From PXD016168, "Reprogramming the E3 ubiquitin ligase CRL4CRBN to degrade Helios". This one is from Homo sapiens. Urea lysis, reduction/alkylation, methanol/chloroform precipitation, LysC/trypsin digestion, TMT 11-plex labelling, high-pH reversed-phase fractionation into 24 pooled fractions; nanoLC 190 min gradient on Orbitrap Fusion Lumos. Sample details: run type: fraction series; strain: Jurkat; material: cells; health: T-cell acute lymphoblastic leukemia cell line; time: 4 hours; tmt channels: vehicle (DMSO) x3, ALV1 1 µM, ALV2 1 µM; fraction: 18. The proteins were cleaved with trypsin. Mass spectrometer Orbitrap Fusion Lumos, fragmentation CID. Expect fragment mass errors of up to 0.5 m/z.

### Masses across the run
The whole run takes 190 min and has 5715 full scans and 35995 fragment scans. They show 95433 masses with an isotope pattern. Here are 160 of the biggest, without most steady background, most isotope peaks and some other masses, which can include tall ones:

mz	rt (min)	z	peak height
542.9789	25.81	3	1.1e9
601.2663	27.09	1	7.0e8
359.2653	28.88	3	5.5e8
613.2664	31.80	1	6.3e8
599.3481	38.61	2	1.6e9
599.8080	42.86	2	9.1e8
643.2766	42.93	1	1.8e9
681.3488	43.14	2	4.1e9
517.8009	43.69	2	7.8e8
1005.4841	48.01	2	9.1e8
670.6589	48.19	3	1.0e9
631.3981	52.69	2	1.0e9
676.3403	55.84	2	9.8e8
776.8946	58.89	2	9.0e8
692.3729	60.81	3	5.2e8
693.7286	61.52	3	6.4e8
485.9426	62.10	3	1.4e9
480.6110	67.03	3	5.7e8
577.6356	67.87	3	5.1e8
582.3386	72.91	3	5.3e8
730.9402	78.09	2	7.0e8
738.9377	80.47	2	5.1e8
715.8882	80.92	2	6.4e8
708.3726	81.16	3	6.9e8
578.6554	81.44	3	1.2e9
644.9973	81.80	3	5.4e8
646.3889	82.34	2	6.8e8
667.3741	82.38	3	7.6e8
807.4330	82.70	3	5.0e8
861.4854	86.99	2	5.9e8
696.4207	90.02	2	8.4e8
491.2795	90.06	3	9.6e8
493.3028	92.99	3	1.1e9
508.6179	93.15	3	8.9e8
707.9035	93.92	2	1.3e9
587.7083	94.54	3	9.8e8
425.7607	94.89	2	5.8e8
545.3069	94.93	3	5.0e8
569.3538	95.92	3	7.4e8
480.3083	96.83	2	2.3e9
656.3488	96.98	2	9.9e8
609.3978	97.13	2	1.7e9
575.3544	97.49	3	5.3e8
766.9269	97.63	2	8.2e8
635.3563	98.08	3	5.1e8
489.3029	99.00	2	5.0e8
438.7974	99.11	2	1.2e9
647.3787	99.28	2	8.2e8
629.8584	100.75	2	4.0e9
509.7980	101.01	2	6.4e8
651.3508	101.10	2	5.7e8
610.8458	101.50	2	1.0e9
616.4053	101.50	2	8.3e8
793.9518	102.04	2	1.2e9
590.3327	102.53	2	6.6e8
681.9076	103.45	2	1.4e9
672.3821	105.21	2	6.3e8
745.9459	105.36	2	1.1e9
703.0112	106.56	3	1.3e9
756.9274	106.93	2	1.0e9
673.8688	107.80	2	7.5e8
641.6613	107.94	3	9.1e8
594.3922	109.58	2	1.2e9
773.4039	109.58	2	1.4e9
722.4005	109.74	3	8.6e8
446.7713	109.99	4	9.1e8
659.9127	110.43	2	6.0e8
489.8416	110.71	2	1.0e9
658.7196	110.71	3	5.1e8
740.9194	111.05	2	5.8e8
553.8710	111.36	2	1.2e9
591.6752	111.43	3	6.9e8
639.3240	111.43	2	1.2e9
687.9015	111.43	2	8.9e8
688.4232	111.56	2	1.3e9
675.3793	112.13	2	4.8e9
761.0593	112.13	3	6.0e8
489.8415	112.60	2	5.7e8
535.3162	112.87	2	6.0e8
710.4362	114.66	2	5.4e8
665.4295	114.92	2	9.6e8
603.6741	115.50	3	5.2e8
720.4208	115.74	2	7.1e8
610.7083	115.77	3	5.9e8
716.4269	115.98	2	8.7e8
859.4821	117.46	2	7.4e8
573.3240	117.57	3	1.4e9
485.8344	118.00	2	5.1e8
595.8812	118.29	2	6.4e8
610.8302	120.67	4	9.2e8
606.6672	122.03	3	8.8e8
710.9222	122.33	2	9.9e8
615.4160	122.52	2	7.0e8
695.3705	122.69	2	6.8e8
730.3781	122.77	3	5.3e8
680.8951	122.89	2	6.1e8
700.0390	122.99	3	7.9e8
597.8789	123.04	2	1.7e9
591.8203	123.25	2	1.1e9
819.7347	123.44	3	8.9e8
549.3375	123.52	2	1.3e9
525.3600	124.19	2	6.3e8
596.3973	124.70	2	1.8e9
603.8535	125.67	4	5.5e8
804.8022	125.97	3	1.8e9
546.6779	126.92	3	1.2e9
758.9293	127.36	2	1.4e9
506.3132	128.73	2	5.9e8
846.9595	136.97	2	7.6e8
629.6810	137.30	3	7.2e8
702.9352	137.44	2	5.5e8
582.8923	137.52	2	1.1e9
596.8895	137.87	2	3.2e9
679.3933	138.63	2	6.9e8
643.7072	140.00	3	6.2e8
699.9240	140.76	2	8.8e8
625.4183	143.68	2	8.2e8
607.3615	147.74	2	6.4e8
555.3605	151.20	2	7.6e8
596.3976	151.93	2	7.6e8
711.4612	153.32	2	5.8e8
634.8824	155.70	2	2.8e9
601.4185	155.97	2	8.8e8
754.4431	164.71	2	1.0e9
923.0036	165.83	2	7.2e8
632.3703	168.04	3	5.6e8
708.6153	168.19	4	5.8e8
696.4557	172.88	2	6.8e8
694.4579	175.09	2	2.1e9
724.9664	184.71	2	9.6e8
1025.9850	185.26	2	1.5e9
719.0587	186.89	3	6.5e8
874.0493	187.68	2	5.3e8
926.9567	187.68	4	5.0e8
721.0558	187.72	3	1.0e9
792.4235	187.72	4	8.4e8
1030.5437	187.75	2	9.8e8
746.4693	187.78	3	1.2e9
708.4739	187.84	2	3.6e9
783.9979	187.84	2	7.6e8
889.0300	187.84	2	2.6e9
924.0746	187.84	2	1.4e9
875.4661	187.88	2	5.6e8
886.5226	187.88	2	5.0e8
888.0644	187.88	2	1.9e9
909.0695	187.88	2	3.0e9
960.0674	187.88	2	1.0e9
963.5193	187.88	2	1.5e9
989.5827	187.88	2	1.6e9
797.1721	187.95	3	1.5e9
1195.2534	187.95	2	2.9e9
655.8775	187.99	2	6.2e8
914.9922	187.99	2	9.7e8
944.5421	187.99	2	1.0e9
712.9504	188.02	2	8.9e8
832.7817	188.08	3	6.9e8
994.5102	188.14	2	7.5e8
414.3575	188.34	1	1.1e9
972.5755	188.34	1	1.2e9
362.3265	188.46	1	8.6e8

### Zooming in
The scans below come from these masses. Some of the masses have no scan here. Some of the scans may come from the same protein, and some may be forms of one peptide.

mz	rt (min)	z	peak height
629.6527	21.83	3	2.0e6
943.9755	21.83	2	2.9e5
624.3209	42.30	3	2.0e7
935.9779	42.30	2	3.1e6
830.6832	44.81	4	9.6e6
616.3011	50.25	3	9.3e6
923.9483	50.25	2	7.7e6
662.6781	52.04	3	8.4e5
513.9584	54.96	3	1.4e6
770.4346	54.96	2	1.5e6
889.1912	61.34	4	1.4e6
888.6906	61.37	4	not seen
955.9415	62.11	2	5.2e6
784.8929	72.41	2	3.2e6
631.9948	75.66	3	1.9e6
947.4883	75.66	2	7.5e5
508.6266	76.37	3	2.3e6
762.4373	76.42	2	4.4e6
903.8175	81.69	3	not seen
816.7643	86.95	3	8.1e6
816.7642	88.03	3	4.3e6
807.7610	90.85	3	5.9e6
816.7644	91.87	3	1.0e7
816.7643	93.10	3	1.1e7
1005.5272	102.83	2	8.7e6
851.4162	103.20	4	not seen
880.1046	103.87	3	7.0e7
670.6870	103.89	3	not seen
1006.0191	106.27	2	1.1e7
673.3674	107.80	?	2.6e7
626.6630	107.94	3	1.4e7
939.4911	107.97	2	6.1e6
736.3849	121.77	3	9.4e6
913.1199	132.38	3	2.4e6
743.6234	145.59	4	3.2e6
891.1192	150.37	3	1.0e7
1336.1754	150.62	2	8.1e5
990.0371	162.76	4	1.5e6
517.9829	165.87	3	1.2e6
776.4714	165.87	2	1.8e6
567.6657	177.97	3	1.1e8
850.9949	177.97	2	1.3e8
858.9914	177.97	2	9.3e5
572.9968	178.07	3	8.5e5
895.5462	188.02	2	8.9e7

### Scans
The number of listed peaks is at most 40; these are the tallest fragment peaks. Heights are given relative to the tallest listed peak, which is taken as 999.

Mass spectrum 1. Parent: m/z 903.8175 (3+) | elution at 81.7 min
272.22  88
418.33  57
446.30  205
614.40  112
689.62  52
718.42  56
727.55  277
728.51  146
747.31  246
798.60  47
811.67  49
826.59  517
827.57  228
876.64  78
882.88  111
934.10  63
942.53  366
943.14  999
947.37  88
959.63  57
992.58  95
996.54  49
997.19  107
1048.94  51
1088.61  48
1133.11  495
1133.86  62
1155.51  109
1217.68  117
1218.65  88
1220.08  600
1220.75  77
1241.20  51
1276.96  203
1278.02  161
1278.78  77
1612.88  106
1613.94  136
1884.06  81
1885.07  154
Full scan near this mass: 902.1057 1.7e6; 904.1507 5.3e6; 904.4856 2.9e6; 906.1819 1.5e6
Match: [+229.1629]-SEPALVPPK[+229.1629]DEEAAVSTEEPR [very high]
Source protein: Protein prenyltransferase alpha subunit repeat-containing protein 1 (PTAR1, Q7Z6K3)
Fragment matches: 1220.08 b19++, 826.59 b6, 942.53 y15++, 727.55 b5, 747.31 b10++, 827.57 b6 isotope, 446.30 b2, 728.51 b5 isotope, 1217.68 y11, 614.40 b4, 1155.51 b18++, 272.22 y2, 947.37 b14++, 1218.65 y11 isotope, 1884.06 y15, 418.33 a2, 959.63 y9, 718.42 y6, 689.62 b9++, 1048.94 y17++, 996.54 b15++, 811.67 b11++, 1088.61 y10

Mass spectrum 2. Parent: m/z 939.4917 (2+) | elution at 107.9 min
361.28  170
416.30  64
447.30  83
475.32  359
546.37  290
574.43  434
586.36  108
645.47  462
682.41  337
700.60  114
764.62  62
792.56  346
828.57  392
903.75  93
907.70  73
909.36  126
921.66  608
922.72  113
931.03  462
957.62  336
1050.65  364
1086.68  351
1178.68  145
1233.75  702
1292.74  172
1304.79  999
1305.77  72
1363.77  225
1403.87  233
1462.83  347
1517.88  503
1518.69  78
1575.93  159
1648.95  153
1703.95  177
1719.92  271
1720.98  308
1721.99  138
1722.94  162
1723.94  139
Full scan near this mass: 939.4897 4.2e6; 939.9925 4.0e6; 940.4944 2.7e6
Match: [+229.1629]-MNVAFEEQNAVLQR [very high]
Source protein: SWI/SNF-related matrix-associated actin-dependent regulator of chromatin subfamily E member 1-related (HMG20B, Q9P0W2)
Fragment matches: 1304.79 y11, 1233.75 y10, 921.66 b6, 1517.88 y13, 645.47 b4, 574.43 b3, 828.57 y7, 1050.65 b7, 475.32 b2, 1086.68 y9, 1462.83 b11, 792.56 b5, 682.41 y6-H2O, 957.62 y8, 546.37 a3, 1403.87 y12, 1363.77 b10, 1703.95 b13, 1292.74 b9, 361.28 b1, 1575.93 b12, 1178.68 b8, 700.60 y6, 922.72 b6 isotope, 586.36 y5, 447.30 a2, 1518.69 y13 isotope, 1305.77 y11 isotope, 416.30 y3, 764.62 a5

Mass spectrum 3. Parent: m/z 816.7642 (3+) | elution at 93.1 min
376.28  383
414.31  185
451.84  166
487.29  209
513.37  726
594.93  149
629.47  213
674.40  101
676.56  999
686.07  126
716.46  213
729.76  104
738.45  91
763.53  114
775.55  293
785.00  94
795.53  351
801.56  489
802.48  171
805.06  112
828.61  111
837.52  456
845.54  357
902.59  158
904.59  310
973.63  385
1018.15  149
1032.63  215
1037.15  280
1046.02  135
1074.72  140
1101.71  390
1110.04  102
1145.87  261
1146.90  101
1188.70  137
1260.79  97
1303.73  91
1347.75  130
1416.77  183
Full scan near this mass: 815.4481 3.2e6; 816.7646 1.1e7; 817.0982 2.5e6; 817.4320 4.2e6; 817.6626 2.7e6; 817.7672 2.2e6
Match: [+229.1629]-AIGSASEGAQSS[+27.9949]LQEVYHK[+229.1629] [moderate]; [+229.1629]-AIGSASEGAQS[+27.9949]SLQEVYHK[+229.1629] [very low]
Source protein: Proteasome subunit alpha type-5 (PSMA5, P28066)
Fragment matches for the first candidate: 676.56 y3, 513.37 y2, 837.52 b15++, 1101.71 b10, 973.63 b9, 376.28 y1, 845.54 b7, 904.59 y5, 775.55 y4, 1037.15 b18++, 1145.87 y7, 1032.63 y6, 716.46 b6, 629.47 b5, 414.31 b2, 1416.77 b13, 451.84 b8++, 902.59 b8, 594.93 b11++, 1018.15 y17++, 1074.72 y18++, 1188.70 b11, 1347.75 y9, 828.61 b15-H2O++, 674.40 y9++, 1146.90 y7 isotope, 1260.79 y8, 738.45 y10++, 1303.73 b12

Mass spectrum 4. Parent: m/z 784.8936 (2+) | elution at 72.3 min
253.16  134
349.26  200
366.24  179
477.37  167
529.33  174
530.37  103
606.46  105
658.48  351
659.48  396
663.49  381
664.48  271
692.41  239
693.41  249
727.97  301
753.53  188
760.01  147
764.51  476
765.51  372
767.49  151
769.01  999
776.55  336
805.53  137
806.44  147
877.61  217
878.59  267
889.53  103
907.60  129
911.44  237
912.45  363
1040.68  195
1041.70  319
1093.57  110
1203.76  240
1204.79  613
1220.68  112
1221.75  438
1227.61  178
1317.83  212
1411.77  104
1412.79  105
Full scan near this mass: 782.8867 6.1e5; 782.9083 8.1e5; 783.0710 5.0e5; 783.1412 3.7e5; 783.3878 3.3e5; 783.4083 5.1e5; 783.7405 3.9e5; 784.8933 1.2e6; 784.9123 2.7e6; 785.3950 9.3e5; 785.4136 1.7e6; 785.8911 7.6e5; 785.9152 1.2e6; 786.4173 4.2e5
Match: [+229.1629]-LSLDSSC[+57.0215]LDSSR [low]
Source protein: Poly(A) polymerase gamma (PAPOLG, Q9BWT3), if the peptide is right
Fragment matches: 658.48 b4, 911.44 y8, 349.26 y3, 806.44 y7-H2O, 1220.68 b9

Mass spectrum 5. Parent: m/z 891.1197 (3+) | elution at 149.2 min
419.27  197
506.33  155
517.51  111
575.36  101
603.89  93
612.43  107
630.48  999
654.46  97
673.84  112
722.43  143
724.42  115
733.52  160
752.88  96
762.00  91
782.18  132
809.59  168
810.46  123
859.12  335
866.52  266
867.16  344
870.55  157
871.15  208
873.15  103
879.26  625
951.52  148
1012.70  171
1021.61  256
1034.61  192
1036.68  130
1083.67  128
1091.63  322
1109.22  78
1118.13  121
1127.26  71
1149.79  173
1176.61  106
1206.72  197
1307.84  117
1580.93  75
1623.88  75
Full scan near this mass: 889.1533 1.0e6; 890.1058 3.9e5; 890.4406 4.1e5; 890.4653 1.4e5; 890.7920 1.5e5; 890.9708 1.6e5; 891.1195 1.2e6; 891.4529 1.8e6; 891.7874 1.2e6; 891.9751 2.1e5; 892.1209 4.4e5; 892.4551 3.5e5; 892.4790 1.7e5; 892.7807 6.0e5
Match: [+229.1629]-TVSLPPPDLGTGTDGPAGSDTSPFR [very high]
Source protein: tRNA (adenine(58)-N(1))-methyltransferase catalytic subunit TRMT61A (TRMT61A, Q96FX7)
Fragment matches: 630.48 b4, 867.16 y18-H2O++, 859.12 b16-H2O++, 1091.63 y11, 866.52 y8, 1021.61 y21++, 419.27 y3, 1206.72 y12 or b10, 1034.61 y10, 1149.79 b9, 1012.70 y21-H2O++, 809.59 y7 or y17-H2O++, 733.52 y15++ or b13++, 506.33 y4, 722.43 y6, 782.18 b14-H2O++, 1036.68 b8, 1083.67 b21++, 1118.13 b22-H2O++, 1307.84 b11, 724.42 y15-H2O++ or b13-H2O++, 673.84 y14-H2O++ or b12-H2O++, 517.51 b3, 612.43 b4-H2O, 654.46 y13++, 603.89 y12++, 762.00 y16++, 1580.93 b14, 1127.26 b22++

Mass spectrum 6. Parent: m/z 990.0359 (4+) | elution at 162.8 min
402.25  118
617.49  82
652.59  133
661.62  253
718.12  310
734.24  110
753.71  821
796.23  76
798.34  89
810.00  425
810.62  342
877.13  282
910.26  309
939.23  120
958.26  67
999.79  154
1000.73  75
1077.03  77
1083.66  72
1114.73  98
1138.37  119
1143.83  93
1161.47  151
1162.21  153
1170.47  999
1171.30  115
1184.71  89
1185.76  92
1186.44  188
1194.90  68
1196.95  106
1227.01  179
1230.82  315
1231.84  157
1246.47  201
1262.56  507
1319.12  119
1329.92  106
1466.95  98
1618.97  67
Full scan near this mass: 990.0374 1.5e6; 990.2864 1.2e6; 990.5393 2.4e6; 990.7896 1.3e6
Match: [+229.1629]-GDPQQQSITHIAIPQEAYNAVHVSGSPTALAAVK[+229.1629] [very high]
Source protein: Transcriptional regulator QRICH1 (QRICH1, Q2TAL8)
Fragment matches: 1170.47 y21++, 753.71 b12++, 1262.56 y23++, 810.00 b13++, 1230.82 y11, 718.12 b11++, 910.26 b23+++, 877.13 b22+++, 661.62 b10++, 1246.47 b21++, 1186.44 y32+++, 1227.01 y22++, 1231.84 y11 isotope, 999.79 y8, 1161.47 b19++ or y21-H2O++, 939.23 b24+++, 1138.37 b31+++, 1319.12 y24++, 402.25 b2, 734.24 y13++, 1329.92 y12, 1196.95 b20++, 1466.95 y13, 1114.73 b30+++, 1143.83 y10, 1184.71 b9, 617.49 y4, 1077.03 b29+++, 1000.73 y8 isotope, 1083.66 b8, 1194.90 b33+++, 1618.97 b13

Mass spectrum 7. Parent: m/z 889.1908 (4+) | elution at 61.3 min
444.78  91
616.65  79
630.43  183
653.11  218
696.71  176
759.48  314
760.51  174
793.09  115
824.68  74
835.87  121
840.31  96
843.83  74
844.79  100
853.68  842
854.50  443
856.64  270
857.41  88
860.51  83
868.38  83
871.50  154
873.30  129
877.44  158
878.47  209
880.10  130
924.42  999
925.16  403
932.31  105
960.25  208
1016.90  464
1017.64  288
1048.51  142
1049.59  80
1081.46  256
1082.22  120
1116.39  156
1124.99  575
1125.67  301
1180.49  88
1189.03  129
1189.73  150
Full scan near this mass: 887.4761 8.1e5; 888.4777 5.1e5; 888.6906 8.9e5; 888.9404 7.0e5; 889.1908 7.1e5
Match: [+229.1629]-ATEVEEC[+57.0215]QQSENAPAAGSGHLTVGQQQQVLR isolated at M+2 [low]; [+229.1629]-ATEVEEC[+57.0215]QQSENAPAAGSGHLTVGQQQQ[+0.9840]VLR isolated at M+1 [very low]; [+229.1629]-ATEVEEC[+57.0215]QQSENAPAAGSGHLTVGQQQ[+0.9840]QVLR isolated at M+1 [very low]; [+229.1629]-ATEVEEC[+57.0215]QQSENAPAAGSGHLTVGQQ[+0.9840]QQVLR isolated at M+1 [very low]
Source protein: Ral GTPase-activating protein subunit alpha-2 (RALGAPA2, Q2PPJ7), if the peptide is right
Fragment matches for the first candidate: 924.42 y18++, 853.68 b13++, 1124.99 y22++, 1016.90 y20++, 759.48 b5, 1081.46 y21++, 630.43 b4, 760.51 b5 isotope, 1189.73 b21-H2O++, 1048.51 b7, 1189.03 y23++, 793.09 y23+++, 840.31 y16++, 860.51 a6, 1049.59 b7 isotope, 616.65 y18+++

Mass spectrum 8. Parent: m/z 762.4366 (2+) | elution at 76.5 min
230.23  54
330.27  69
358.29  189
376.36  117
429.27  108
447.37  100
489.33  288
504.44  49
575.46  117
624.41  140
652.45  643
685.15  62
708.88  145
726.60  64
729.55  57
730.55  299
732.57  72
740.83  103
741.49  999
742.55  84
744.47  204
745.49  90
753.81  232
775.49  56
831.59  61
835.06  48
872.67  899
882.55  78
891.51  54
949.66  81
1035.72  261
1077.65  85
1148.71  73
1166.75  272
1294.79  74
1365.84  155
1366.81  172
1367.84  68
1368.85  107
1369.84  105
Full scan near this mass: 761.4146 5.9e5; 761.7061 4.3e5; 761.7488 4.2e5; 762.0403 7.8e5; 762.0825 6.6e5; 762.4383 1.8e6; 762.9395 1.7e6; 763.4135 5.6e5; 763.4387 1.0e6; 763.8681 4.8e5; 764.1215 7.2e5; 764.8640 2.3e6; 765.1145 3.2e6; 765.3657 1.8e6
Match: [+229.1629]-QMYPSIQAK[+229.1629] [very high]
Source protein: Neurofibromin (NF1, P21359)
Fragment matches: 872.67 y6, 652.45 b3, 489.33 b2, 1166.75 y8, 1035.72 y7, 753.81 precursor-H2O++, 358.29 b1, 624.41 a3, 376.36 y1, 575.46 y3, 447.37 y2, 1077.65 b7, 949.66 b6, 732.57 b4-NH3, 330.27 a1, 775.49 y5

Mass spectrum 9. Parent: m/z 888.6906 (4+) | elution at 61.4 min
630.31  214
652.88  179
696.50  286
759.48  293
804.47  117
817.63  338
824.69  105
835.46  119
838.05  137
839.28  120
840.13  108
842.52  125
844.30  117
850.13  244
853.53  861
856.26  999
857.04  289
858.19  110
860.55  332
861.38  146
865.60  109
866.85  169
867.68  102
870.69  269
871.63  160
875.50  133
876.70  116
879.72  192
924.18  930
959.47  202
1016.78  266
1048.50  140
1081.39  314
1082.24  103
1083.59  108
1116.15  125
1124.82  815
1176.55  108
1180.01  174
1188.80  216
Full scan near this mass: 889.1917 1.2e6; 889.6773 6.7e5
Match: [+229.1629]-ATEVEEC[+57.0215]QQSENAPAAGSGHLTVGQQQQVLR [high]
Source protein: Ral GTPase-activating protein subunit alpha-2 (RALGAPA2, Q2PPJ7)
Fragment matches: 924.18 y18++, 853.53 b13++, 1124.82 y22++, 1081.39 y21++, 759.48 b5, 1016.78 y20++, 1188.80 y23++, 630.31 b4, 959.47 y19++, 1048.50 b7, 875.50 y17++, 804.47 y15++, 1176.55 b8

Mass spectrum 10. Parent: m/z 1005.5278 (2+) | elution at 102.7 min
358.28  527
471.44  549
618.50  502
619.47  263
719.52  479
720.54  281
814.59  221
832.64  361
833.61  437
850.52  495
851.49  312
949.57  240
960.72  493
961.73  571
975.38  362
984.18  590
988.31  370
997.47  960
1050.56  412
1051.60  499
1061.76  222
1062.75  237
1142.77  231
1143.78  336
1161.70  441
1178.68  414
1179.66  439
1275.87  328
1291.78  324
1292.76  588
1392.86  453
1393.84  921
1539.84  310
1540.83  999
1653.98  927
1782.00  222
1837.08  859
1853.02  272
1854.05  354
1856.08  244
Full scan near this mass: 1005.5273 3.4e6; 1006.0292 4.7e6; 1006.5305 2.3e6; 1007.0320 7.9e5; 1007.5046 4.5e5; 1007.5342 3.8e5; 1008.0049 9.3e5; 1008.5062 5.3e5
Match: [+229.1629]-QLFTLQTVNSNGTSDR [very high]
Source protein: Ubiquitin carboxyl-terminal hydrolase 11 (USP11, P51784)
Fragment matches: 997.47 precursor-NH3++, 471.44 b2, 358.28 b1, 618.50 b3, 850.52 y8, 960.72 b6, 719.52 b4, 1392.86 y13, 1178.68 y11, 1050.56 y10, 832.64 b5, 1143.78 b8-NH3, 1291.78 y12, 851.49 y8 isotope, 1539.84 y14, 720.54 b4 isotope, 619.47 b3 isotope, 949.57 y9, 1142.77 b8-H2O, 1061.76 b7, 814.59 b5-H2O

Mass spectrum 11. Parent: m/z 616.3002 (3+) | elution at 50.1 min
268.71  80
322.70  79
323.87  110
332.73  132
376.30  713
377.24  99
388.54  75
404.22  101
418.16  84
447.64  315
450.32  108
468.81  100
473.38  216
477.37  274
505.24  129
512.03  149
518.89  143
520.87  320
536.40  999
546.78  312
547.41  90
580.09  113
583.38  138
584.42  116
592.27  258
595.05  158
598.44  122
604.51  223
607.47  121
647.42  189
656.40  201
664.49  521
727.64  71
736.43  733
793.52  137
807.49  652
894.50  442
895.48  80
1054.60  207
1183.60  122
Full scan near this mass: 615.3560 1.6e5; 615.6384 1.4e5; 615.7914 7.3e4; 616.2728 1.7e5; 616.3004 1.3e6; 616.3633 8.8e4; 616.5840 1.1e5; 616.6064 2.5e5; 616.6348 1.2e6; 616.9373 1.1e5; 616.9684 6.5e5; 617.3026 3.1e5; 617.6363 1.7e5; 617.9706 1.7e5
Match: [+229.1629]-YGPPYSC[+57.0215]EQC[+57.0215]K[+229.1629] [very high]
Source protein: Isoform 3 of Protein FAM76A (FAM76A, Q8TAV0-3) (or a close relative)
Fragment matches: 536.40 y2, 736.43 b10++, 376.30 y1, 807.49 b5, 664.49 y3, 894.50 b6, 520.87 y6++, 447.64 b6++, 477.37 y5++, 592.27 b8++, 1054.60 b7, 656.40 b9++, 647.42 y3-NH3 or b9-H2O++, 512.03 y6-H2O++, 518.89 b7-H2O++, 583.38 b8-H2O++, 793.52 y4, 332.73 y3++, 1183.60 b8, 450.32 b2, 404.22 b5++, 377.24 y1 isotope, 547.41 b3, 268.71 y2++, 895.48 b6 isotope, 322.70 b4++, 388.54 y4-H2O++

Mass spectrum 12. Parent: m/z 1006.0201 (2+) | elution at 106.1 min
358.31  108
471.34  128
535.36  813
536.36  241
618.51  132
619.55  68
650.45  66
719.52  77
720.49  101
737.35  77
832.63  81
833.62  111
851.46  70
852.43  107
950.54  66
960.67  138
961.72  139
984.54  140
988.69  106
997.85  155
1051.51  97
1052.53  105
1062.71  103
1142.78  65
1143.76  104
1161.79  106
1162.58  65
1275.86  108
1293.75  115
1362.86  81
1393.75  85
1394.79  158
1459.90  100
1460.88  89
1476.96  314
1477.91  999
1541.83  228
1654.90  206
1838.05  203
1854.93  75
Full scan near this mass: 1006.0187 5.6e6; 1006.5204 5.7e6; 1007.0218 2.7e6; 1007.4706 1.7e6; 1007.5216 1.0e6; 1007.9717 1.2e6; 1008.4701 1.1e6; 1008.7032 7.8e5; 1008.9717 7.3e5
Relative to scan 10, the neutral mass is about 0.98 Da heavier. The peaks in common include scan 10's b1, b2, b3, b4, b5 and b6.
Match: [+229.1629]-QLFTLQTVNSN[+0.9840]GTSDR [very high]
Source protein: Ubiquitin carboxyl-terminal hydrolase 11 (USP11, P51784)
Fragment matches: 535.36 y5, 1476.96 b11, 536.36 y5 isotope, 960.67 b6, 618.51 b3, 471.34 b2, 358.31 b1, 1143.76 b8-NH3, 1459.90 b11-NH3, 1051.51 y10, 1460.88 b11-NH3 isotope, 1393.75 y13, 832.63 b5, 737.35 y7, 719.52 b4, 851.46 y8, 619.55 b3 isotope, 650.45 y6, 950.54 y9, 1142.78 b8-H2O

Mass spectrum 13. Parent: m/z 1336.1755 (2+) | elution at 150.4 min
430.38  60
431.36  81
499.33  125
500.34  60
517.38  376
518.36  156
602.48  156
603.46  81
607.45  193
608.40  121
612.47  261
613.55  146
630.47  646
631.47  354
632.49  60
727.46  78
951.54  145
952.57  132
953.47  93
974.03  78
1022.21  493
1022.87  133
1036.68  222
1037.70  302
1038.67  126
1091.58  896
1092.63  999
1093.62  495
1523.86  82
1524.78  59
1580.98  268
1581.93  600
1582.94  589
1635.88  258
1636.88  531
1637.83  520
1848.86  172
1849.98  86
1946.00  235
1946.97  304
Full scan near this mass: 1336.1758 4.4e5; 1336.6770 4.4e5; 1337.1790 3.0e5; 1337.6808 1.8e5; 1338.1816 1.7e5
The same neutral mass as scan 5, in a different charge state. The peaks in common include that scan's b3, b4, b8, b14 and y11.
Match: [+229.1629]-TVSLPPPDLGTGTDGPAGSDTSPFR [high]
Source protein: tRNA (adenine(58)-N(1))-methyltransferase catalytic subunit TRMT61A (TRMT61A, Q96FX7)
Fragment matches: 1091.58 y11, 630.47 b4, 517.38 b3, 631.47 b4 isotope, 1580.98 b14, 612.47 b4-H2O, 1635.88 y17, 1036.68 b8, 607.45 y5, 518.36 b3 isotope, 602.48 a4, 499.33 b3-H2O, 727.46 b5, 430.38 b2

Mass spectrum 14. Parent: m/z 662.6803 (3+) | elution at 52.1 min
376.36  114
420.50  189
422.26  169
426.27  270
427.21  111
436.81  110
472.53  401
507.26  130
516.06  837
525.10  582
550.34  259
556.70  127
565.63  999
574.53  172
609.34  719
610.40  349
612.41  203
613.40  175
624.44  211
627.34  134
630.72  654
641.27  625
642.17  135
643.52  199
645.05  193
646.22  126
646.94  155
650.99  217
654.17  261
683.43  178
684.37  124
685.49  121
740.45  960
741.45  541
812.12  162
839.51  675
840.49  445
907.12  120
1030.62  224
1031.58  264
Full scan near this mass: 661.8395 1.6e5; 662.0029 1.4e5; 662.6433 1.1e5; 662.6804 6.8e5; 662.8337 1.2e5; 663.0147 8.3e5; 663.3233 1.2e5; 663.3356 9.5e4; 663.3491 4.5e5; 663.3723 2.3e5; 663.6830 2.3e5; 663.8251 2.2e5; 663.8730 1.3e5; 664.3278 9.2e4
Match: [+229.1629]-DTYPPSASVVGASVGGHR [high]
Source protein: RNA-binding protein 15 (RBM15, Q96T37)
Fragment matches: 565.63 b9-H2O++, 740.45 y8, 609.34 b3, 839.51 y9, 641.27 y14++, 741.45 y8 isotope, 840.49 y9 isotope, 610.40 b3 isotope, 426.27 y4, 1030.62 b8-H2O, 612.41 y6, 643.52 b11-H2O++, 420.50 y9++, 683.43 y7, 574.53 b9++

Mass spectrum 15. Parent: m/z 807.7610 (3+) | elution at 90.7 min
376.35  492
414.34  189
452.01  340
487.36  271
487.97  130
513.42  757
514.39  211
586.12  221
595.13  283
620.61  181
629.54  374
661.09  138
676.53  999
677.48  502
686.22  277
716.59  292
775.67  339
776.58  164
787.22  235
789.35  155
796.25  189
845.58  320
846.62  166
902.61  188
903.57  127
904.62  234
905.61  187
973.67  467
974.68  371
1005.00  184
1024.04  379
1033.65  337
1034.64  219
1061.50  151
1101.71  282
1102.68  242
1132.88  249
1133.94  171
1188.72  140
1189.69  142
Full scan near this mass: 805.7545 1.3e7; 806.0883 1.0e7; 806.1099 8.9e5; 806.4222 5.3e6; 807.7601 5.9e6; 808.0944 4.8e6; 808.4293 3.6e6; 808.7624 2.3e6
Match: [+229.1629]-AIGSASEGAQSSLQ[+0.9840]EVYHK[+229.1629] [high]; [+229.1629]-AIGSASEGAQ[+0.9840]SSLQEVYHK[+229.1629] [very low]
Source protein: Proteasome subunit alpha type-5 (PSMA5, P28066)
Fragment matches for the first candidate: 676.53 y3, 513.42 y2, 677.48 y3 isotope, 376.35 y1, 973.67 b9, 629.54 b5, 974.68 b9 isotope, 452.01 b8++, 775.67 y4, 1033.65 y6, 845.58 b7, 716.59 b6, 595.13 b11++, 1101.71 b10, 686.22 b13-H2O++, 487.36 b9++, 1102.68 b10 isotope, 904.62 y5, 586.12 b11-H2O++, 1034.64 y6 isotope, 514.39 y2 isotope, 414.34 b2, 902.61 b8, 846.62 b7 isotope, 776.58 y4 isotope, 789.35 y12++, 1061.50 y18++, 1188.72 b11, 661.09 y9++, 903.57 b8 isotope

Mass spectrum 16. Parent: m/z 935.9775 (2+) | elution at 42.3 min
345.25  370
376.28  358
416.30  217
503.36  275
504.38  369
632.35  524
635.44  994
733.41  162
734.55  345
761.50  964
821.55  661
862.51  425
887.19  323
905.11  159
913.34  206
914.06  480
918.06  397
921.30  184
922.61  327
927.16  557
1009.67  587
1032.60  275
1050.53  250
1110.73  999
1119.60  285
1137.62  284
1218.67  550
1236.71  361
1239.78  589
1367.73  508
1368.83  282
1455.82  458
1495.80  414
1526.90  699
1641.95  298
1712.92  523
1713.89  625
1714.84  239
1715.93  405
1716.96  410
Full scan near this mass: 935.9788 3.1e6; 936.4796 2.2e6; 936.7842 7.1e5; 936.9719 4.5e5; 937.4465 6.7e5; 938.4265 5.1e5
Match: [+229.1629]-DASEETSTSVMQK[+229.1629] [very high]
Source protein: Nonsense-mediated mRNA decay factor SMG9 (SMG9, Q9H0W8)
Fragment matches: 1110.73 y8, 635.44 y3, 761.50 b5, 1526.90 y12, 821.55 y5, 1239.78 y9, 1009.67 y7, 927.16 precursor-H2O++, 1218.67 b10-H2O, 632.35 b4, 1367.73 b11, 1455.82 y11, 862.51 b6, 1495.80 b12, 345.25 b1, 504.38 y2, 1236.71 b10, 376.28 y1, 734.55 y4, 922.61 y6, 1119.60 b9-H2O, 1137.62 b9, 1368.83 y10, 1032.60 b8-H2O, 503.36 b3, 1050.53 b8, 416.30 b2, 733.41 a5

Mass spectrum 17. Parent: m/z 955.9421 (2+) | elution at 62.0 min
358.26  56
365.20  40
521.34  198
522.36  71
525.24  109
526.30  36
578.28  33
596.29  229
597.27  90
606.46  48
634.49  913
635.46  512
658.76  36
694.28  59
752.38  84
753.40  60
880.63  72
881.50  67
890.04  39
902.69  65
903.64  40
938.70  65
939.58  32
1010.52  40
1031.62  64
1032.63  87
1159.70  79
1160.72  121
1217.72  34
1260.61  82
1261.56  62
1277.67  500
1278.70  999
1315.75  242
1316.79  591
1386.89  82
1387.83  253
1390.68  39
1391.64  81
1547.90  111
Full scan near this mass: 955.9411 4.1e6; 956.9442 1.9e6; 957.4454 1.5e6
Match: [+229.1629]-QYLPGNEQGVAC[+57.0215]SGSD [very high]
Source protein: Probable cytosolic iron-sulfur protein assembly protein CIAO1 (CIAO1, O76071)
Fragment matches: 634.49 b3, 1277.67 y13, 1315.75 b10, 596.29 y6, 521.34 b2, 525.24 y5, 597.27 y6 isotope, 752.38 y8, 1260.61 y13-NH3, 1386.89 b11, 1159.70 b8, 522.36 b2 isotope, 902.69 b6, 1031.62 b7, 1261.56 y13-NH3 isotope, 358.26 b1, 606.46 a3, 903.64 b6 isotope, 365.20 y4, 1390.68 y14, 526.30 y5 isotope, 578.28 y6-H2O

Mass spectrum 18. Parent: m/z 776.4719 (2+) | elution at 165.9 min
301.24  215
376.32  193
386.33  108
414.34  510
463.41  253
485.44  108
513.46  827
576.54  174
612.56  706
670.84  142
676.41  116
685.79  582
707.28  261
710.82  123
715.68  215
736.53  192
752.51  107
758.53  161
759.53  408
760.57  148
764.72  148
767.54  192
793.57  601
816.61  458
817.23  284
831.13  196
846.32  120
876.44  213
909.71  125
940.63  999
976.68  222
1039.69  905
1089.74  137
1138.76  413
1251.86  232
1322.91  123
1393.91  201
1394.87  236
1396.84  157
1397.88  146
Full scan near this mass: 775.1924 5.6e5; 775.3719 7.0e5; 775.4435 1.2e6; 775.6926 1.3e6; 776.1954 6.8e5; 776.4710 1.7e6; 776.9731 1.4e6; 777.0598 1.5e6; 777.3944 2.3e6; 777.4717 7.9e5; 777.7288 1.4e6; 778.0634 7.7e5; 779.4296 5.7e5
Match: [+229.1629]-ALVVFGC[+57.0215]ISK[+229.1629] [very high]
Source protein: Neurofibromin (NF1, P21359)
Fragment matches: 940.63 y6, 1039.69 y7, 513.46 b3, 612.56 b4, 793.57 y5, 414.34 b2, 816.61 b6, 1138.76 y8, 759.53 b5, 463.41 y2, 1251.86 y9, 976.68 b7, 301.24 b1, 376.32 y1, 736.53 y4, 767.54 precursor-H2O++, 576.54 y3, 760.57 b5 isotope, 1089.74 b8, 485.44 a3, 386.33 a2

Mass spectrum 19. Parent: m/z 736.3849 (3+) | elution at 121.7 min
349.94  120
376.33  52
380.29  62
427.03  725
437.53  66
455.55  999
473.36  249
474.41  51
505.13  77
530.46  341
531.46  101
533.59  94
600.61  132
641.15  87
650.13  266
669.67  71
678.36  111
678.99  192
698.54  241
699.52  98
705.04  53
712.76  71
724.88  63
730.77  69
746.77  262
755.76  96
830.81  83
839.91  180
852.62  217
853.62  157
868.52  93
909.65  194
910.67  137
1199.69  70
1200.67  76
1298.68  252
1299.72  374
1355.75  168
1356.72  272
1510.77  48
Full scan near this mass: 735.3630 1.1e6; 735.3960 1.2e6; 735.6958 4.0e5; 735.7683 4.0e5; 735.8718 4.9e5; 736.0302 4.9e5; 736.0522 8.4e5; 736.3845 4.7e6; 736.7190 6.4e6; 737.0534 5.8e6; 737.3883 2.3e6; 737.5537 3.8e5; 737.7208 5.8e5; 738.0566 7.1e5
Match: [+229.1629]-FAFSSEDEGVGPGPAGPK[+229.1629] [very high]
Source protein: Microtubule-associated serine/threonine-protein kinase 3 (MAST3, O60307)
Fragment matches: 455.55 y8++, 427.03 y7++, 530.46 y3, 650.13 b10++, 1298.68 b10, 473.36 y2, 698.54 y5, 852.62 y7, 909.65 y8, 1355.75 b11, 910.67 y8 isotope, 600.61 b9++, 349.94 y5++, 678.36 b11++, 531.46 y3 isotope, 699.52 y5 isotope, 755.76 b13++, 533.59 y10++, 641.15 b10-H2O++, 505.13 y9++, 669.67 b11-H2O++, 1199.69 b9, 730.77 precursor-H2O+++, 376.33 y1, 474.41 y2 isotope

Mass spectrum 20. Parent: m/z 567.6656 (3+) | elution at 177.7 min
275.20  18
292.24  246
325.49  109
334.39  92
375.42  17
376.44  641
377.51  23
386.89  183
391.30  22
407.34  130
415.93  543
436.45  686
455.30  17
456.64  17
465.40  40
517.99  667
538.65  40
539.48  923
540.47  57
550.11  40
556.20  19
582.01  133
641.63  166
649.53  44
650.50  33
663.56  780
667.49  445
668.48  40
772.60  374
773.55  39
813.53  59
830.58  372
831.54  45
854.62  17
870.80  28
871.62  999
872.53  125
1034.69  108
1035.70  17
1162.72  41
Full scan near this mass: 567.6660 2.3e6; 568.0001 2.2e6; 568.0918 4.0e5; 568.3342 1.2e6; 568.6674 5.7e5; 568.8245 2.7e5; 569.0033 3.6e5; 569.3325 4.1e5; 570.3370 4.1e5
Match: [+229.1629]-LLANMVYQYK[+229.1629] [very high]
Source protein: Proteasome subunit beta type-5 (PSMB5, P28074)
Fragment matches: 871.62 b6, 539.48 y2, 663.56 b9++, 436.45 b6++, 517.99 b7++, 376.44 y1, 415.93 y4++, 667.49 y3, 772.60 b5, 830.58 y4, 386.89 b5++, 641.63 b4, 582.01 b8++, 872.53 b6 isotope, 325.49 y3-H2O++, 1034.69 b7, 334.39 y3++, 813.53 y4-NH3, 540.47 y2 isotope, 831.54 y4 isotope, 649.53 y3-H2O, 1162.72 b8, 668.48 y3 isotope, 465.40 y5++, 773.55 b5 isotope, 377.51 y1 isotope, 1035.70 b7 isotope

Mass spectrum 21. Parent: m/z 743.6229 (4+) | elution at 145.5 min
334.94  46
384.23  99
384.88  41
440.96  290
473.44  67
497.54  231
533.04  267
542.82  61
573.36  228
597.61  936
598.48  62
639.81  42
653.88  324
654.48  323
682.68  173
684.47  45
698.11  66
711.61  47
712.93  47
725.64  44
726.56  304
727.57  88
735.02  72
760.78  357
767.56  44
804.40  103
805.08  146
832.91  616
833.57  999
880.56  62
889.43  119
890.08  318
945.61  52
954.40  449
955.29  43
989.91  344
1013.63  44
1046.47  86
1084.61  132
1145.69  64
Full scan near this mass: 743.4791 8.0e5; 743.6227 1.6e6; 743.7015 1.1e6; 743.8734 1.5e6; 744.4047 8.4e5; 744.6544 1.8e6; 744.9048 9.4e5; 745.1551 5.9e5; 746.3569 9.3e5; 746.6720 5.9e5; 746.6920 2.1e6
Match: [+229.1629]-HTAEVLLAEIGRPPGPEMEYC[+57.0215]TDR isolated at M+1 [high]
Source protein: Anaphase-promoting complex subunit 1 (ANAPC1, Q9H1A4)
Fragment matches: 597.61 b9++, 832.91 y14++, 954.40 y16++, 760.78 b12++, 989.91 y17++, 653.88 b10++, 726.56 y12++, 440.96 b6++, 533.04 b8++, 497.54 b7++, 682.68 b11++, 889.43 y15++, 804.40 y13++, 384.23 b5++, 1046.47 y18++ or b8-H2O, 880.56 b6, 334.94 b4++, 767.56 b5

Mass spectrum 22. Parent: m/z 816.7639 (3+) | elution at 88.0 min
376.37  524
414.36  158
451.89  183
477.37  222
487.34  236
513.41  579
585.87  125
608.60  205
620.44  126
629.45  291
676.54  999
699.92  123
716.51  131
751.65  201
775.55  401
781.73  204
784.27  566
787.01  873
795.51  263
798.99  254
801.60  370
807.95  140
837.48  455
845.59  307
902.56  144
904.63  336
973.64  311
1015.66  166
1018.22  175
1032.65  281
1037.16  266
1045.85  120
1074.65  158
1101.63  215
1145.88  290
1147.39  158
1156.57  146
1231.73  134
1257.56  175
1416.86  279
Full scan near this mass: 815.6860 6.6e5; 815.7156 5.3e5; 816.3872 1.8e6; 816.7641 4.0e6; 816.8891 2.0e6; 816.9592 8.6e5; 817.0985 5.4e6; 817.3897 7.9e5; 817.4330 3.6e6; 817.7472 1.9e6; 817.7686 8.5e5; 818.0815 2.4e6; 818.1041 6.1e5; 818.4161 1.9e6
Relative to scan 15, the neutral mass is about 27.01 Da heavier. The peaks in common include scan 15's b9, b9++, b10, y1, y2, y3, y4 and y5. Moved by the same mass, divided by the ion's charge: scan 15's y18++ to 1074.65.
Match: [+229.1629]-AIGSASEGAQS[+27.9949]SLQEVYHK[+229.1629] [low]; [+229.1629]-AIGSASEGAQSS[+27.9949]LQEVYHK[+229.1629] [very low]
Source protein: Proteasome subunit alpha type-5 (PSMA5, P28066)
Fragment matches for the first candidate: 676.54 y3, 513.41 y2, 376.37 y1, 837.48 b15++, 775.55 y4, 904.63 y5, 973.64 b9, 845.59 b7, 629.45 b5, 1145.88 y7, 1032.65 y6, 1416.86 b13, 1037.16 b18++, 487.34 b9++, 1101.63 b10, 451.89 b8++, 1018.22 y17++, 1015.66 y6-NH3, 1074.65 y18++, 414.36 b2, 902.56 b8, 716.51 b6, 699.92 b13-H2O++

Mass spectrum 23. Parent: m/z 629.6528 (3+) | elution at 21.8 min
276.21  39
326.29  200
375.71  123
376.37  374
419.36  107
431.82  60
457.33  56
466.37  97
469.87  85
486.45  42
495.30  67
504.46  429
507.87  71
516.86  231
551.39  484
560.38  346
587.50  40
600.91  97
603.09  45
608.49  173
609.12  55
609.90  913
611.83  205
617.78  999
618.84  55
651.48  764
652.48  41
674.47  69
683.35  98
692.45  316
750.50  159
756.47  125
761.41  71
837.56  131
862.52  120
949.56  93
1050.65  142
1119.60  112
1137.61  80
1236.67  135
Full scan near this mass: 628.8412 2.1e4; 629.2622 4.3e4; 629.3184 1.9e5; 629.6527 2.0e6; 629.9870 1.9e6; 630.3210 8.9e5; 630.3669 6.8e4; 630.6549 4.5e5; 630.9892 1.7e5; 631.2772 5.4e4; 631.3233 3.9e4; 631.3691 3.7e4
Compared with scan 16, the neutral mass is about 16.00 Da heavier. Recurring here: scan 16's b5, b6, b8, b9, b10, y1 and y2. Moved by the same mass: scan 16's y3 to 651.48, y4 to 750.50, y5 to 837.56.
Match: [+229.1629]-DASEETSTSVM[+15.9949]QK[+229.1629] [very high]
Source protein: Nonsense-mediated mRNA decay factor SMG9 (SMG9, Q9H0W8)
Fragment matches: 609.90 b10-H2O++, 651.48 y3, 504.46 y2, 376.37 y1, 560.38 b9-H2O++, 692.45 b11++, 516.86 b8-H2O++, 326.29 y3++, 750.50 y4, 1050.65 b8, 1236.67 b10, 837.56 y5, 756.47 b12++, 375.71 y4++, 862.52 b6, 1119.60 b9-H2O, 419.36 y5++, 683.35 b11-H2O++, 466.37 b7-H2O++, 949.56 b7, 469.87 y6++, 1137.61 b9, 761.41 b5, 431.82 b6++, 486.45 y2-H2O, 652.48 y3 isotope

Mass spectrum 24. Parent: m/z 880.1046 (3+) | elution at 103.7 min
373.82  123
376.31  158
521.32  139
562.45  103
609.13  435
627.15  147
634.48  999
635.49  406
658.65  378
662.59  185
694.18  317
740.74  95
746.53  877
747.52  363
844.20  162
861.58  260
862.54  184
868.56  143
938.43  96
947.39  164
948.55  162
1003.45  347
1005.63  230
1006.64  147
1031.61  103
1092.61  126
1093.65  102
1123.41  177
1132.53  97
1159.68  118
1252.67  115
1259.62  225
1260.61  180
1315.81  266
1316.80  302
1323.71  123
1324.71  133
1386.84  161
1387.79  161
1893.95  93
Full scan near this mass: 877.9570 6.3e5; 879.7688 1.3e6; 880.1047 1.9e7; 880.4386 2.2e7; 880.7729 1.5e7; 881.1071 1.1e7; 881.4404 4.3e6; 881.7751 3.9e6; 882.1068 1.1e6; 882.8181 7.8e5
Compared with scan 17, the neutral mass is about 727.42 Da heavier. Recurring here: scan 17's b2, b3, b7, b8, b10 and b11. Shifted by that mass: scan 17's y4 to 1092.61 (y8 here), y5 to 1252.67 (y9 here), y6 to 1323.71 (y10 here).
Match: [+229.1629]-QYLPGNEQGVAC[+57.0215]SGSDPSWK[+229.1629] [very high]
Source protein: Probable cytosolic iron-sulfur protein assembly protein CIAO1 (CIAO1, O76071)
Fragment matches: 634.48 b3, 746.53 y4, 609.13 b9++, 635.49 b3 isotope, 658.65 b10++, 747.52 y4 isotope, 1003.45 y17++, 694.18 b11++, 1315.81 b10, 861.58 y5, 1005.63 y7, 662.59 y10++, 862.54 y5 isotope, 1123.41 b19-H2O++, 947.39 b16++, 948.55 y6, 1386.84 b11, 1387.79 b11 isotope, 376.31 y1, 627.15 y9++, 1006.64 y7 isotope, 521.32 b2, 1092.61 y8, 1323.71 y10, 373.82 y4++, 1159.68 b8, 1252.67 y9, 1031.61 b7, 562.45 y2, 1093.65 y8 isotope, 740.74 y12++

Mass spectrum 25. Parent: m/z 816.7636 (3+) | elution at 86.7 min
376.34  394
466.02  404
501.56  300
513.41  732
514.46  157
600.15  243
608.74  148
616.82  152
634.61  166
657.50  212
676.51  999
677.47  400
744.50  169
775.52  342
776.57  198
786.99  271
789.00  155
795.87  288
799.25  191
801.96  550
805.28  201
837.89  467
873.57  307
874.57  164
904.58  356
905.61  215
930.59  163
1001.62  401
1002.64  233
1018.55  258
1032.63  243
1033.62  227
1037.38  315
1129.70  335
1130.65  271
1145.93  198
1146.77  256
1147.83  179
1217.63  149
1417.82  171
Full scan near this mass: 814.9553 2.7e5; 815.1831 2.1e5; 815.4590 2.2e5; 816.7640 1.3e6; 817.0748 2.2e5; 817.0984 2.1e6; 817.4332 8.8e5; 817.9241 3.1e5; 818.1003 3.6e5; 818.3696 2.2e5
Relative to scan 15, the neutral mass is about 27.01 Da heavier. Recurring here: scan 15's y1, y2, y3, y4 and y5. Shifted by that mass, divided by the ion's charge: scan 15's b11++ to 608.74.
Match: [+229.1629]-AIGS[+27.9949]ASEGAQSSLQEVYHK[+229.1629] [moderate]; [+229.1629]-AIGSAS[+27.9949]EGAQSSLQEVYHK[+229.1629] [very low]
Source protein: Proteasome subunit alpha type-5 (PSMA5, P28066)
Fragment matches for the first candidate: 676.51 y3, 513.41 y2, 837.89 b15++, 466.02 b8++, 1001.62 b9, 677.47 y3 isotope, 376.34 y1, 904.58 y5, 775.52 y4, 1129.70 b10, 1037.38 b18++, 873.57 b7, 501.56 b9++, 1130.65 b10 isotope, 1032.63 y6, 600.15 b11-H2O++, 1002.64 b9 isotope, 905.61 y5 isotope, 657.50 b5, 776.57 y4 isotope, 1145.93 y7, 744.50 b6, 874.57 b7 isotope, 930.59 b8, 514.46 y2 isotope, 608.74 b11++

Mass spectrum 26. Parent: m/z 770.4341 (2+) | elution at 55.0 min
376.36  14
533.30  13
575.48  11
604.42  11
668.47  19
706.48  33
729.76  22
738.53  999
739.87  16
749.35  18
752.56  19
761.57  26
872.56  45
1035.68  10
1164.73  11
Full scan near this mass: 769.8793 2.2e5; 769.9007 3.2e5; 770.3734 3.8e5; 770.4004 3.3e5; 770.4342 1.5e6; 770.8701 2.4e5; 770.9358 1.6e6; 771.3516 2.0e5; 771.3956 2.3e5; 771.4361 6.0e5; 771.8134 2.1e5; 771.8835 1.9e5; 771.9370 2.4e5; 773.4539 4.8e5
Against scan 8, the neutral mass is about 15.99 Da heavier. Shared peaks include that scan's y1, y3 and y6.
Match: [+229.1629]-QM[+15.9949]YPSIQAK[+229.1629] [high]
Source protein: Neurofibromin (NF1, P21359)
Fragment matches: 872.56 y6, 761.57 precursor-H2O++, 376.36 y1, 575.48 y3

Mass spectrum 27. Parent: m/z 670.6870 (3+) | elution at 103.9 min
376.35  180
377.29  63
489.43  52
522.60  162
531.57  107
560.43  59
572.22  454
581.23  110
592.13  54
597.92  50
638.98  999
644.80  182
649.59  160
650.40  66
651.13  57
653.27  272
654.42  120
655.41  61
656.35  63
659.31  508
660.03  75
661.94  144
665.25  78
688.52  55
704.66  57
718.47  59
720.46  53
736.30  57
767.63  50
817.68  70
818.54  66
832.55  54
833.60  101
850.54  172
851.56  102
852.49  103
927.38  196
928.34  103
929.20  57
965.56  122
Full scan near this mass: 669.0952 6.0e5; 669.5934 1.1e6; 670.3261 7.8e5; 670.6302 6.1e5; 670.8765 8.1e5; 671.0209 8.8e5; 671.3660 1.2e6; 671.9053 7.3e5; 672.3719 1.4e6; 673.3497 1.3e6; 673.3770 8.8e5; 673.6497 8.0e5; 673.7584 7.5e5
Match: [+229.1629]-QLFTLQTVNSNGTSDR [high]
Source protein: Ubiquitin carboxyl-terminal hydrolase 11 (USP11, P51784)
Fragment matches: 572.22 b8-H2O++, 850.54 y8, 531.57 b7++, 851.56 y8 isotope, 736.30 y7, 832.55 b5

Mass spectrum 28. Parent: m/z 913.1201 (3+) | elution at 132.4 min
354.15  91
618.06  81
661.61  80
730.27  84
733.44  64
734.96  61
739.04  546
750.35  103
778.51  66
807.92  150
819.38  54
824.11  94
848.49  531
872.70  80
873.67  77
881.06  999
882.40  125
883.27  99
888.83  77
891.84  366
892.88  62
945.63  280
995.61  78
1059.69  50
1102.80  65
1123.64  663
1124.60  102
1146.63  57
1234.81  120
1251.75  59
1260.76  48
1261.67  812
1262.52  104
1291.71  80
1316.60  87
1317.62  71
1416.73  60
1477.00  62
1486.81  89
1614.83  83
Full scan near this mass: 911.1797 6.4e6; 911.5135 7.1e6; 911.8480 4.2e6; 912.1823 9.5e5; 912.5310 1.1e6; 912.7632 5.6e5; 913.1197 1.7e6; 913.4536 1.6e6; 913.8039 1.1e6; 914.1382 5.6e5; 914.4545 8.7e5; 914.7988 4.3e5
Match: [+229.1629]-VFQEDPNSDPQQPTFSLTAHLH [very high]
Source protein: Probable cytosolic iron-sulfur protein assembly protein CIAO1 (CIAO1, O76071)
Fragment matches: 1261.67 b9, 1123.64 y10, 739.04 y13++, 848.49 b5, 945.63 y17++ or b6, 807.92 b12++, 1262.52 b9 isotope, 1124.60 y10 isotope, 1486.81 b11, 730.27 y13-H2O++ or y13-NH3++, 1614.83 b12, 1291.71 b21++, 778.51 y7, 733.44 b4, 1477.00 y13, 734.96 b11-H2O++, 1251.75 y11, 1146.63 b8, 1059.69 b7

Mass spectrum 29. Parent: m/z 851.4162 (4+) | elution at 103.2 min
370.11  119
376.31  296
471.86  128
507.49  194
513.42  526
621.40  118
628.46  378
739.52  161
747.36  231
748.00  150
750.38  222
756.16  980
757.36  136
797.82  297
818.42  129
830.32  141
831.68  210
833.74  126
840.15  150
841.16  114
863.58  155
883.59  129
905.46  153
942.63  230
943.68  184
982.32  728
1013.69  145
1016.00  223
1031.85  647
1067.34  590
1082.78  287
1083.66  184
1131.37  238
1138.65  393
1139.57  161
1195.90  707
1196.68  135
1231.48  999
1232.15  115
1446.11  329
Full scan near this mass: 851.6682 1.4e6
Match: [+229.1629]-EYVELC[+57.0215]DAAGRPDQEVAQEAWQN[+0.9840]HK[+229.1629] [high]
Source protein: Ubiquitin carboxyl-terminal hydrolase 11 (USP11, P51784)
Fragment matches: 1231.48 b20++, 756.16 y18+++, 982.32 b15++, 1195.90 b19++, 1031.85 b16++, 1067.34 b17++, 513.42 y2, 1138.65 b7, 628.46 y3, 1446.11 b23++, 376.31 y1, 1131.37 b18++, 747.36 b11++, 942.63 y5, 750.38 b4, 507.49 y6++, 739.52 y4-NH3, 1139.57 b7 isotope, 863.58 b5, 1013.69 y6, 471.86 y5++, 621.40 b3

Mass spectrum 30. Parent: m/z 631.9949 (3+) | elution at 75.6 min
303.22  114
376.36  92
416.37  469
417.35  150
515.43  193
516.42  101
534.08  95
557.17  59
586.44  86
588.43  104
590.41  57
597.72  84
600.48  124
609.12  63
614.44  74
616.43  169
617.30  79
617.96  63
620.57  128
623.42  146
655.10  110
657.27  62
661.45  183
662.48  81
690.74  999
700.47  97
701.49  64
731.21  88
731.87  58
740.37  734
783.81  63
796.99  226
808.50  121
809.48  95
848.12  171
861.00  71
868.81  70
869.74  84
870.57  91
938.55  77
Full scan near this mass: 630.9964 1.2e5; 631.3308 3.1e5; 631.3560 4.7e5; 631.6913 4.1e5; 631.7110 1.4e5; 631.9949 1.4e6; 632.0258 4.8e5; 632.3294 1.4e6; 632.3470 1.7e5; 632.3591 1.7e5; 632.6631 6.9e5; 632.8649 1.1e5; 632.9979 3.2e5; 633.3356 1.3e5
Against scan 2, this peptide measures about 15.99 Da heavier. Shared peaks include scan 2's y3, y5 and y6. Moved by the same mass: scan 2's b3 to 590.41, b4 to 661.45, b5 to 808.50.
Match: [+229.1629]-M[+15.9949]NVAFEEQNAVLQR [very high]
Source protein: SWI/SNF-related matrix-associated actin-dependent regulator of chromatin subfamily E member 1-related (HMG20B, Q9P0W2)
Fragment matches: 690.74 b10++, 416.37 y3, 515.43 y4, 661.45 b4, 417.35 y3 isotope, 808.50 b5, 303.22 y2, 655.10 b9++, 700.47 y6, 534.08 b7++, 586.44 y5, 597.72 b8++, 662.48 b4 isotope, 590.41 b3

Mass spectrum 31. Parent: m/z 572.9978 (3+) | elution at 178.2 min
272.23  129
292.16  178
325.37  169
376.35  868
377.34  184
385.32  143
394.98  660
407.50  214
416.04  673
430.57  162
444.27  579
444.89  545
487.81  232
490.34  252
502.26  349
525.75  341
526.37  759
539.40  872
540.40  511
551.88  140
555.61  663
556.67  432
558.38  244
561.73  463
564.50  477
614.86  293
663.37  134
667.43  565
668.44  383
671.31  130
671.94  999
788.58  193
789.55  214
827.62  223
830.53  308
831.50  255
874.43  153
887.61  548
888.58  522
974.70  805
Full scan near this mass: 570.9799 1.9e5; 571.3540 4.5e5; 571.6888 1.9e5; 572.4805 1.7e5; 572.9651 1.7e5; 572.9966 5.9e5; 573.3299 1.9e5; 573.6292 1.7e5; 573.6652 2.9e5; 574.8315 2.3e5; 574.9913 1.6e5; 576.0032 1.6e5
Against scan 20, this peptide measures about 16.00 Da heavier. Recurring here: scan 20's y1, y2, y3 and y4. Shifted by that mass, divided by the ion's charge: scan 20's b5 to 788.58, b5++ to 394.98, b6 to 887.61, b6++ to 444.27, b7++ to 525.75.
Match: [+229.1629]-LLANM[+15.9949]VYQYK[+229.1629] [very high]
Source protein: Proteasome subunit beta type-5 (PSMB5, P28074)
Fragment matches: 539.40 y2, 376.35 y1, 394.98 b5++, 444.27 b6++, 667.43 y3, 887.61 b6, 525.75 b7++, 830.53 y4, 788.58 b5, 377.34 y1 isotope, 671.31 b9++

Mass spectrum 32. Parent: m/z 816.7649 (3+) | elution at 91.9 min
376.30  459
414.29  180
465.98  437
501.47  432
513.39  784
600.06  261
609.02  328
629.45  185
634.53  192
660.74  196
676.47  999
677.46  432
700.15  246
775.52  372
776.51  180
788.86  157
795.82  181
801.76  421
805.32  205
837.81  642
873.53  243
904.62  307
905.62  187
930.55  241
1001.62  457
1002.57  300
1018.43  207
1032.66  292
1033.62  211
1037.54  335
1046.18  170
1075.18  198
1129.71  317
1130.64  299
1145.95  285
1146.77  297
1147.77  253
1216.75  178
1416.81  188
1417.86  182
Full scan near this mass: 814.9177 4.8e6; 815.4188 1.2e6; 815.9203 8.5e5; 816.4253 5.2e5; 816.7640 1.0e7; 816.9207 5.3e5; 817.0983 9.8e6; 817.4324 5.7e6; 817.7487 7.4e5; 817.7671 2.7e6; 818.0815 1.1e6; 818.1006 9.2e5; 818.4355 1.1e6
Against scan 15, this peptide measures about 27.01 Da heavier. Recurring here: that scan's b2, b5, y1, y2, y3, y4, y5 and y12++. Shifted by that mass, divided by the ion's charge: that scan's b8++ to 465.98, b11++ to 609.02.
Match: [+229.1629]-AIGSAS[+27.9949]EGAQSSLQEVYHK[+229.1629] [moderate]; [+229.1629]-AIGS[+27.9949]ASEGAQSSLQEVYHK[+229.1629] [very low]
Source protein: Proteasome subunit alpha type-5 (PSMA5, P28066)
Fragment matches for the first candidate: 676.47 y3, 513.39 y2, 837.81 b15++, 376.30 y1, 1001.62 b9, 465.98 b8++, 501.47 b9++, 677.46 y3 isotope, 775.52 y4, 609.02 b11++, 1129.71 b10, 904.62 y5, 1002.57 b9 isotope, 1032.66 y6, 600.06 b11-H2O++, 700.15 b13-H2O++, 873.53 b7, 930.55 b8, 1033.62 y6 isotope, 1018.43 y17++, 1416.81 b13, 905.62 y5 isotope, 629.45 b5, 1417.86 b13 isotope, 414.29 b2, 776.51 y4 isotope, 1216.75 b11, 788.86 y12++

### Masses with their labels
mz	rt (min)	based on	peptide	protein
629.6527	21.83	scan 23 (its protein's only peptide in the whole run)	[+229.1629]-DASEETSTSVM[+15.9949]QK[+229.1629]	SMG9 (rests on one peptide)
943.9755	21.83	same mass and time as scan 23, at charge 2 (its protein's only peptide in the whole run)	[+229.1629]-DASEETSTSVM[+15.9949]QK[+229.1629]	SMG9 (rests on one peptide)
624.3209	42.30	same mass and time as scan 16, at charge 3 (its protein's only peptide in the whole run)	[+229.1629]-DASEETSTSVMQK[+229.1629]	SMG9 (rests on one peptide)
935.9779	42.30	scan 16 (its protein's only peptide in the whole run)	[+229.1629]-DASEETSTSVMQK[+229.1629]	SMG9 (rests on one peptide)
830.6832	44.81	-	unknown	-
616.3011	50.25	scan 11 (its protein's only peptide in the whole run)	[+229.1629]-YGPPYSC[+57.0215]EQC[+57.0215]K[+229.1629]	FAM76A (or a close relative) (rests on one peptide)
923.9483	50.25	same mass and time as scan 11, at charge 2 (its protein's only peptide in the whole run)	[+229.1629]-YGPPYSC[+57.0215]EQC[+57.0215]K[+229.1629]	FAM76A (or a close relative) (rests on one peptide)
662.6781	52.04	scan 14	[+229.1629]-DTYPPSASVVGASVGGHR	RBM15
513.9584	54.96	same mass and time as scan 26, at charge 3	[+229.1629]-QM[+15.9949]YPSIQAK[+229.1629]	NF1
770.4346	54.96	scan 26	[+229.1629]-QM[+15.9949]YPSIQAK[+229.1629]	NF1
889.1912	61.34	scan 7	[+229.1629]-ATEVEEC[+57.0215]QQSENAPAAGSGHLTVGQQQQVLR isolated at M+2 (uncertain)	RALGAPA2, if the peptide is right
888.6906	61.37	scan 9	[+229.1629]-ATEVEEC[+57.0215]QQSENAPAAGSGHLTVGQQQQVLR	RALGAPA2
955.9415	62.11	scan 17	[+229.1629]-QYLPGNEQGVAC[+57.0215]SGSD	CIAO1
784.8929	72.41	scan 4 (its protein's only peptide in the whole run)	[+229.1629]-LSLDSSC[+57.0215]LDSSR (uncertain)	PAPOLG, if the peptide is right (rests on one peptide)
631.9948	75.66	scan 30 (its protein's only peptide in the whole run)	[+229.1629]-M[+15.9949]NVAFEEQNAVLQR	HMG20B (rests on one peptide)
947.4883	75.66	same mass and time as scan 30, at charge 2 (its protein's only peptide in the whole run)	[+229.1629]-M[+15.9949]NVAFEEQNAVLQR	HMG20B (rests on one peptide)
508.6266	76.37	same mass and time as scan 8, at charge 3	[+229.1629]-QMYPSIQAK[+229.1629]	NF1
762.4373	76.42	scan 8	[+229.1629]-QMYPSIQAK[+229.1629]	NF1
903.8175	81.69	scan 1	[+229.1629]-SEPALVPPK[+229.1629]DEEAAVSTEEPR	PTAR1
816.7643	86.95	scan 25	[+229.1629]-AIGS[+27.9949]ASEGAQSSLQEVYHK[+229.1629] (site uncertain)	PSMA5
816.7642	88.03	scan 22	[+229.1629]-AIGSASEGAQS[+27.9949]SLQEVYHK[+229.1629] (site uncertain)	PSMA5
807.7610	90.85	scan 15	[+229.1629]-AIGSASEGAQSSLQ[+0.9840]EVYHK[+229.1629] (site uncertain)	PSMA5
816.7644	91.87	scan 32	[+229.1629]-AIGSAS[+27.9949]EGAQSSLQEVYHK[+229.1629] (site uncertain)	PSMA5
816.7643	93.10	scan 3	[+229.1629]-AIGSASEGAQSS[+27.9949]LQEVYHK[+229.1629] (site uncertain)	PSMA5
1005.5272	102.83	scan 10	[+229.1629]-QLFTLQTVNSNGTSDR	USP11
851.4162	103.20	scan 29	[+229.1629]-EYVELC[+57.0215]DAAGRPDQEVAQEAWQN[+0.9840]HK[+229.1629]	USP11
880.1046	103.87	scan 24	[+229.1629]-QYLPGNEQGVAC[+57.0215]SGSDPSWK[+229.1629]	CIAO1
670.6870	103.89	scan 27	[+229.1629]-QLFTLQTVNSNGTSDR	USP11
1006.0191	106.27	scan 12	[+229.1629]-QLFTLQTVNSN[+0.9840]GTSDR	USP11
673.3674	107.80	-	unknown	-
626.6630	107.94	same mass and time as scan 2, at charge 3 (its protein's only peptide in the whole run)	[+229.1629]-MNVAFEEQNAVLQR	HMG20B (rests on one peptide)
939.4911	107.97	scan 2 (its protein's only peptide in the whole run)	[+229.1629]-MNVAFEEQNAVLQR	HMG20B (rests on one peptide)
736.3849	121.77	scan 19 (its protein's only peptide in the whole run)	[+229.1629]-FAFSSEDEGVGPGPAGPK[+229.1629]	MAST3 (rests on one peptide)
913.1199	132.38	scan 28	[+229.1629]-VFQEDPNSDPQQPTFSLTAHLH	CIAO1
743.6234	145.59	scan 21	[+229.1629]-HTAEVLLAEIGRPPGPEMEYC[+57.0215]TDR isolated at M+1	ANAPC1
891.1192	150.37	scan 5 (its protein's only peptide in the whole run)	[+229.1629]-TVSLPPPDLGTGTDGPAGSDTSPFR	TRMT61A (rests on one peptide)
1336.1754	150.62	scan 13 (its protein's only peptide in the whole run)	[+229.1629]-TVSLPPPDLGTGTDGPAGSDTSPFR	TRMT61A (rests on one peptide)
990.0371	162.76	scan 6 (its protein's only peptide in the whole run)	[+229.1629]-GDPQQQSITHIAIPQEAYNAVHVSGSPTALAAVK[+229.1629]	QRICH1 (rests on one peptide)
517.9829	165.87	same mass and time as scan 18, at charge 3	[+229.1629]-ALVVFGC[+57.0215]ISK[+229.1629]	NF1
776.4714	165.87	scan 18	[+229.1629]-ALVVFGC[+57.0215]ISK[+229.1629]	NF1
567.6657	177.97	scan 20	[+229.1629]-LLANMVYQYK[+229.1629]	PSMB5
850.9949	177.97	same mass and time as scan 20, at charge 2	[+229.1629]-LLANMVYQYK[+229.1629]	PSMB5
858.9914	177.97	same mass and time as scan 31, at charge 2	[+229.1629]-LLANM[+15.9949]VYQYK[+229.1629]	PSMB5
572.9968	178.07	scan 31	[+229.1629]-LLANM[+15.9949]VYQYK[+229.1629]	PSMB5
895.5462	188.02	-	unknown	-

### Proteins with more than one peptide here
- Scans 8, 18 and 26: 2 peptides of Neurofibromin (NF1, P21359). These scans cover residues 1987-1995 and 2248-2257 of its 2839 residues.
- Scans 10, 12, 27 and 29: 2 peptides of Ubiquitin carboxyl-terminal hydrolase 11 (USP11, P51784). These scans cover residues 423-447 and 715-730 of its 963 residues.
- Scans 17, 24 and 28: 3 peptides of Probable cytosolic iron-sulfur protein assembly protein CIAO1 (CIAO1, O76071). These scans cover residues 223-242 and 278-299 of its 339 residues.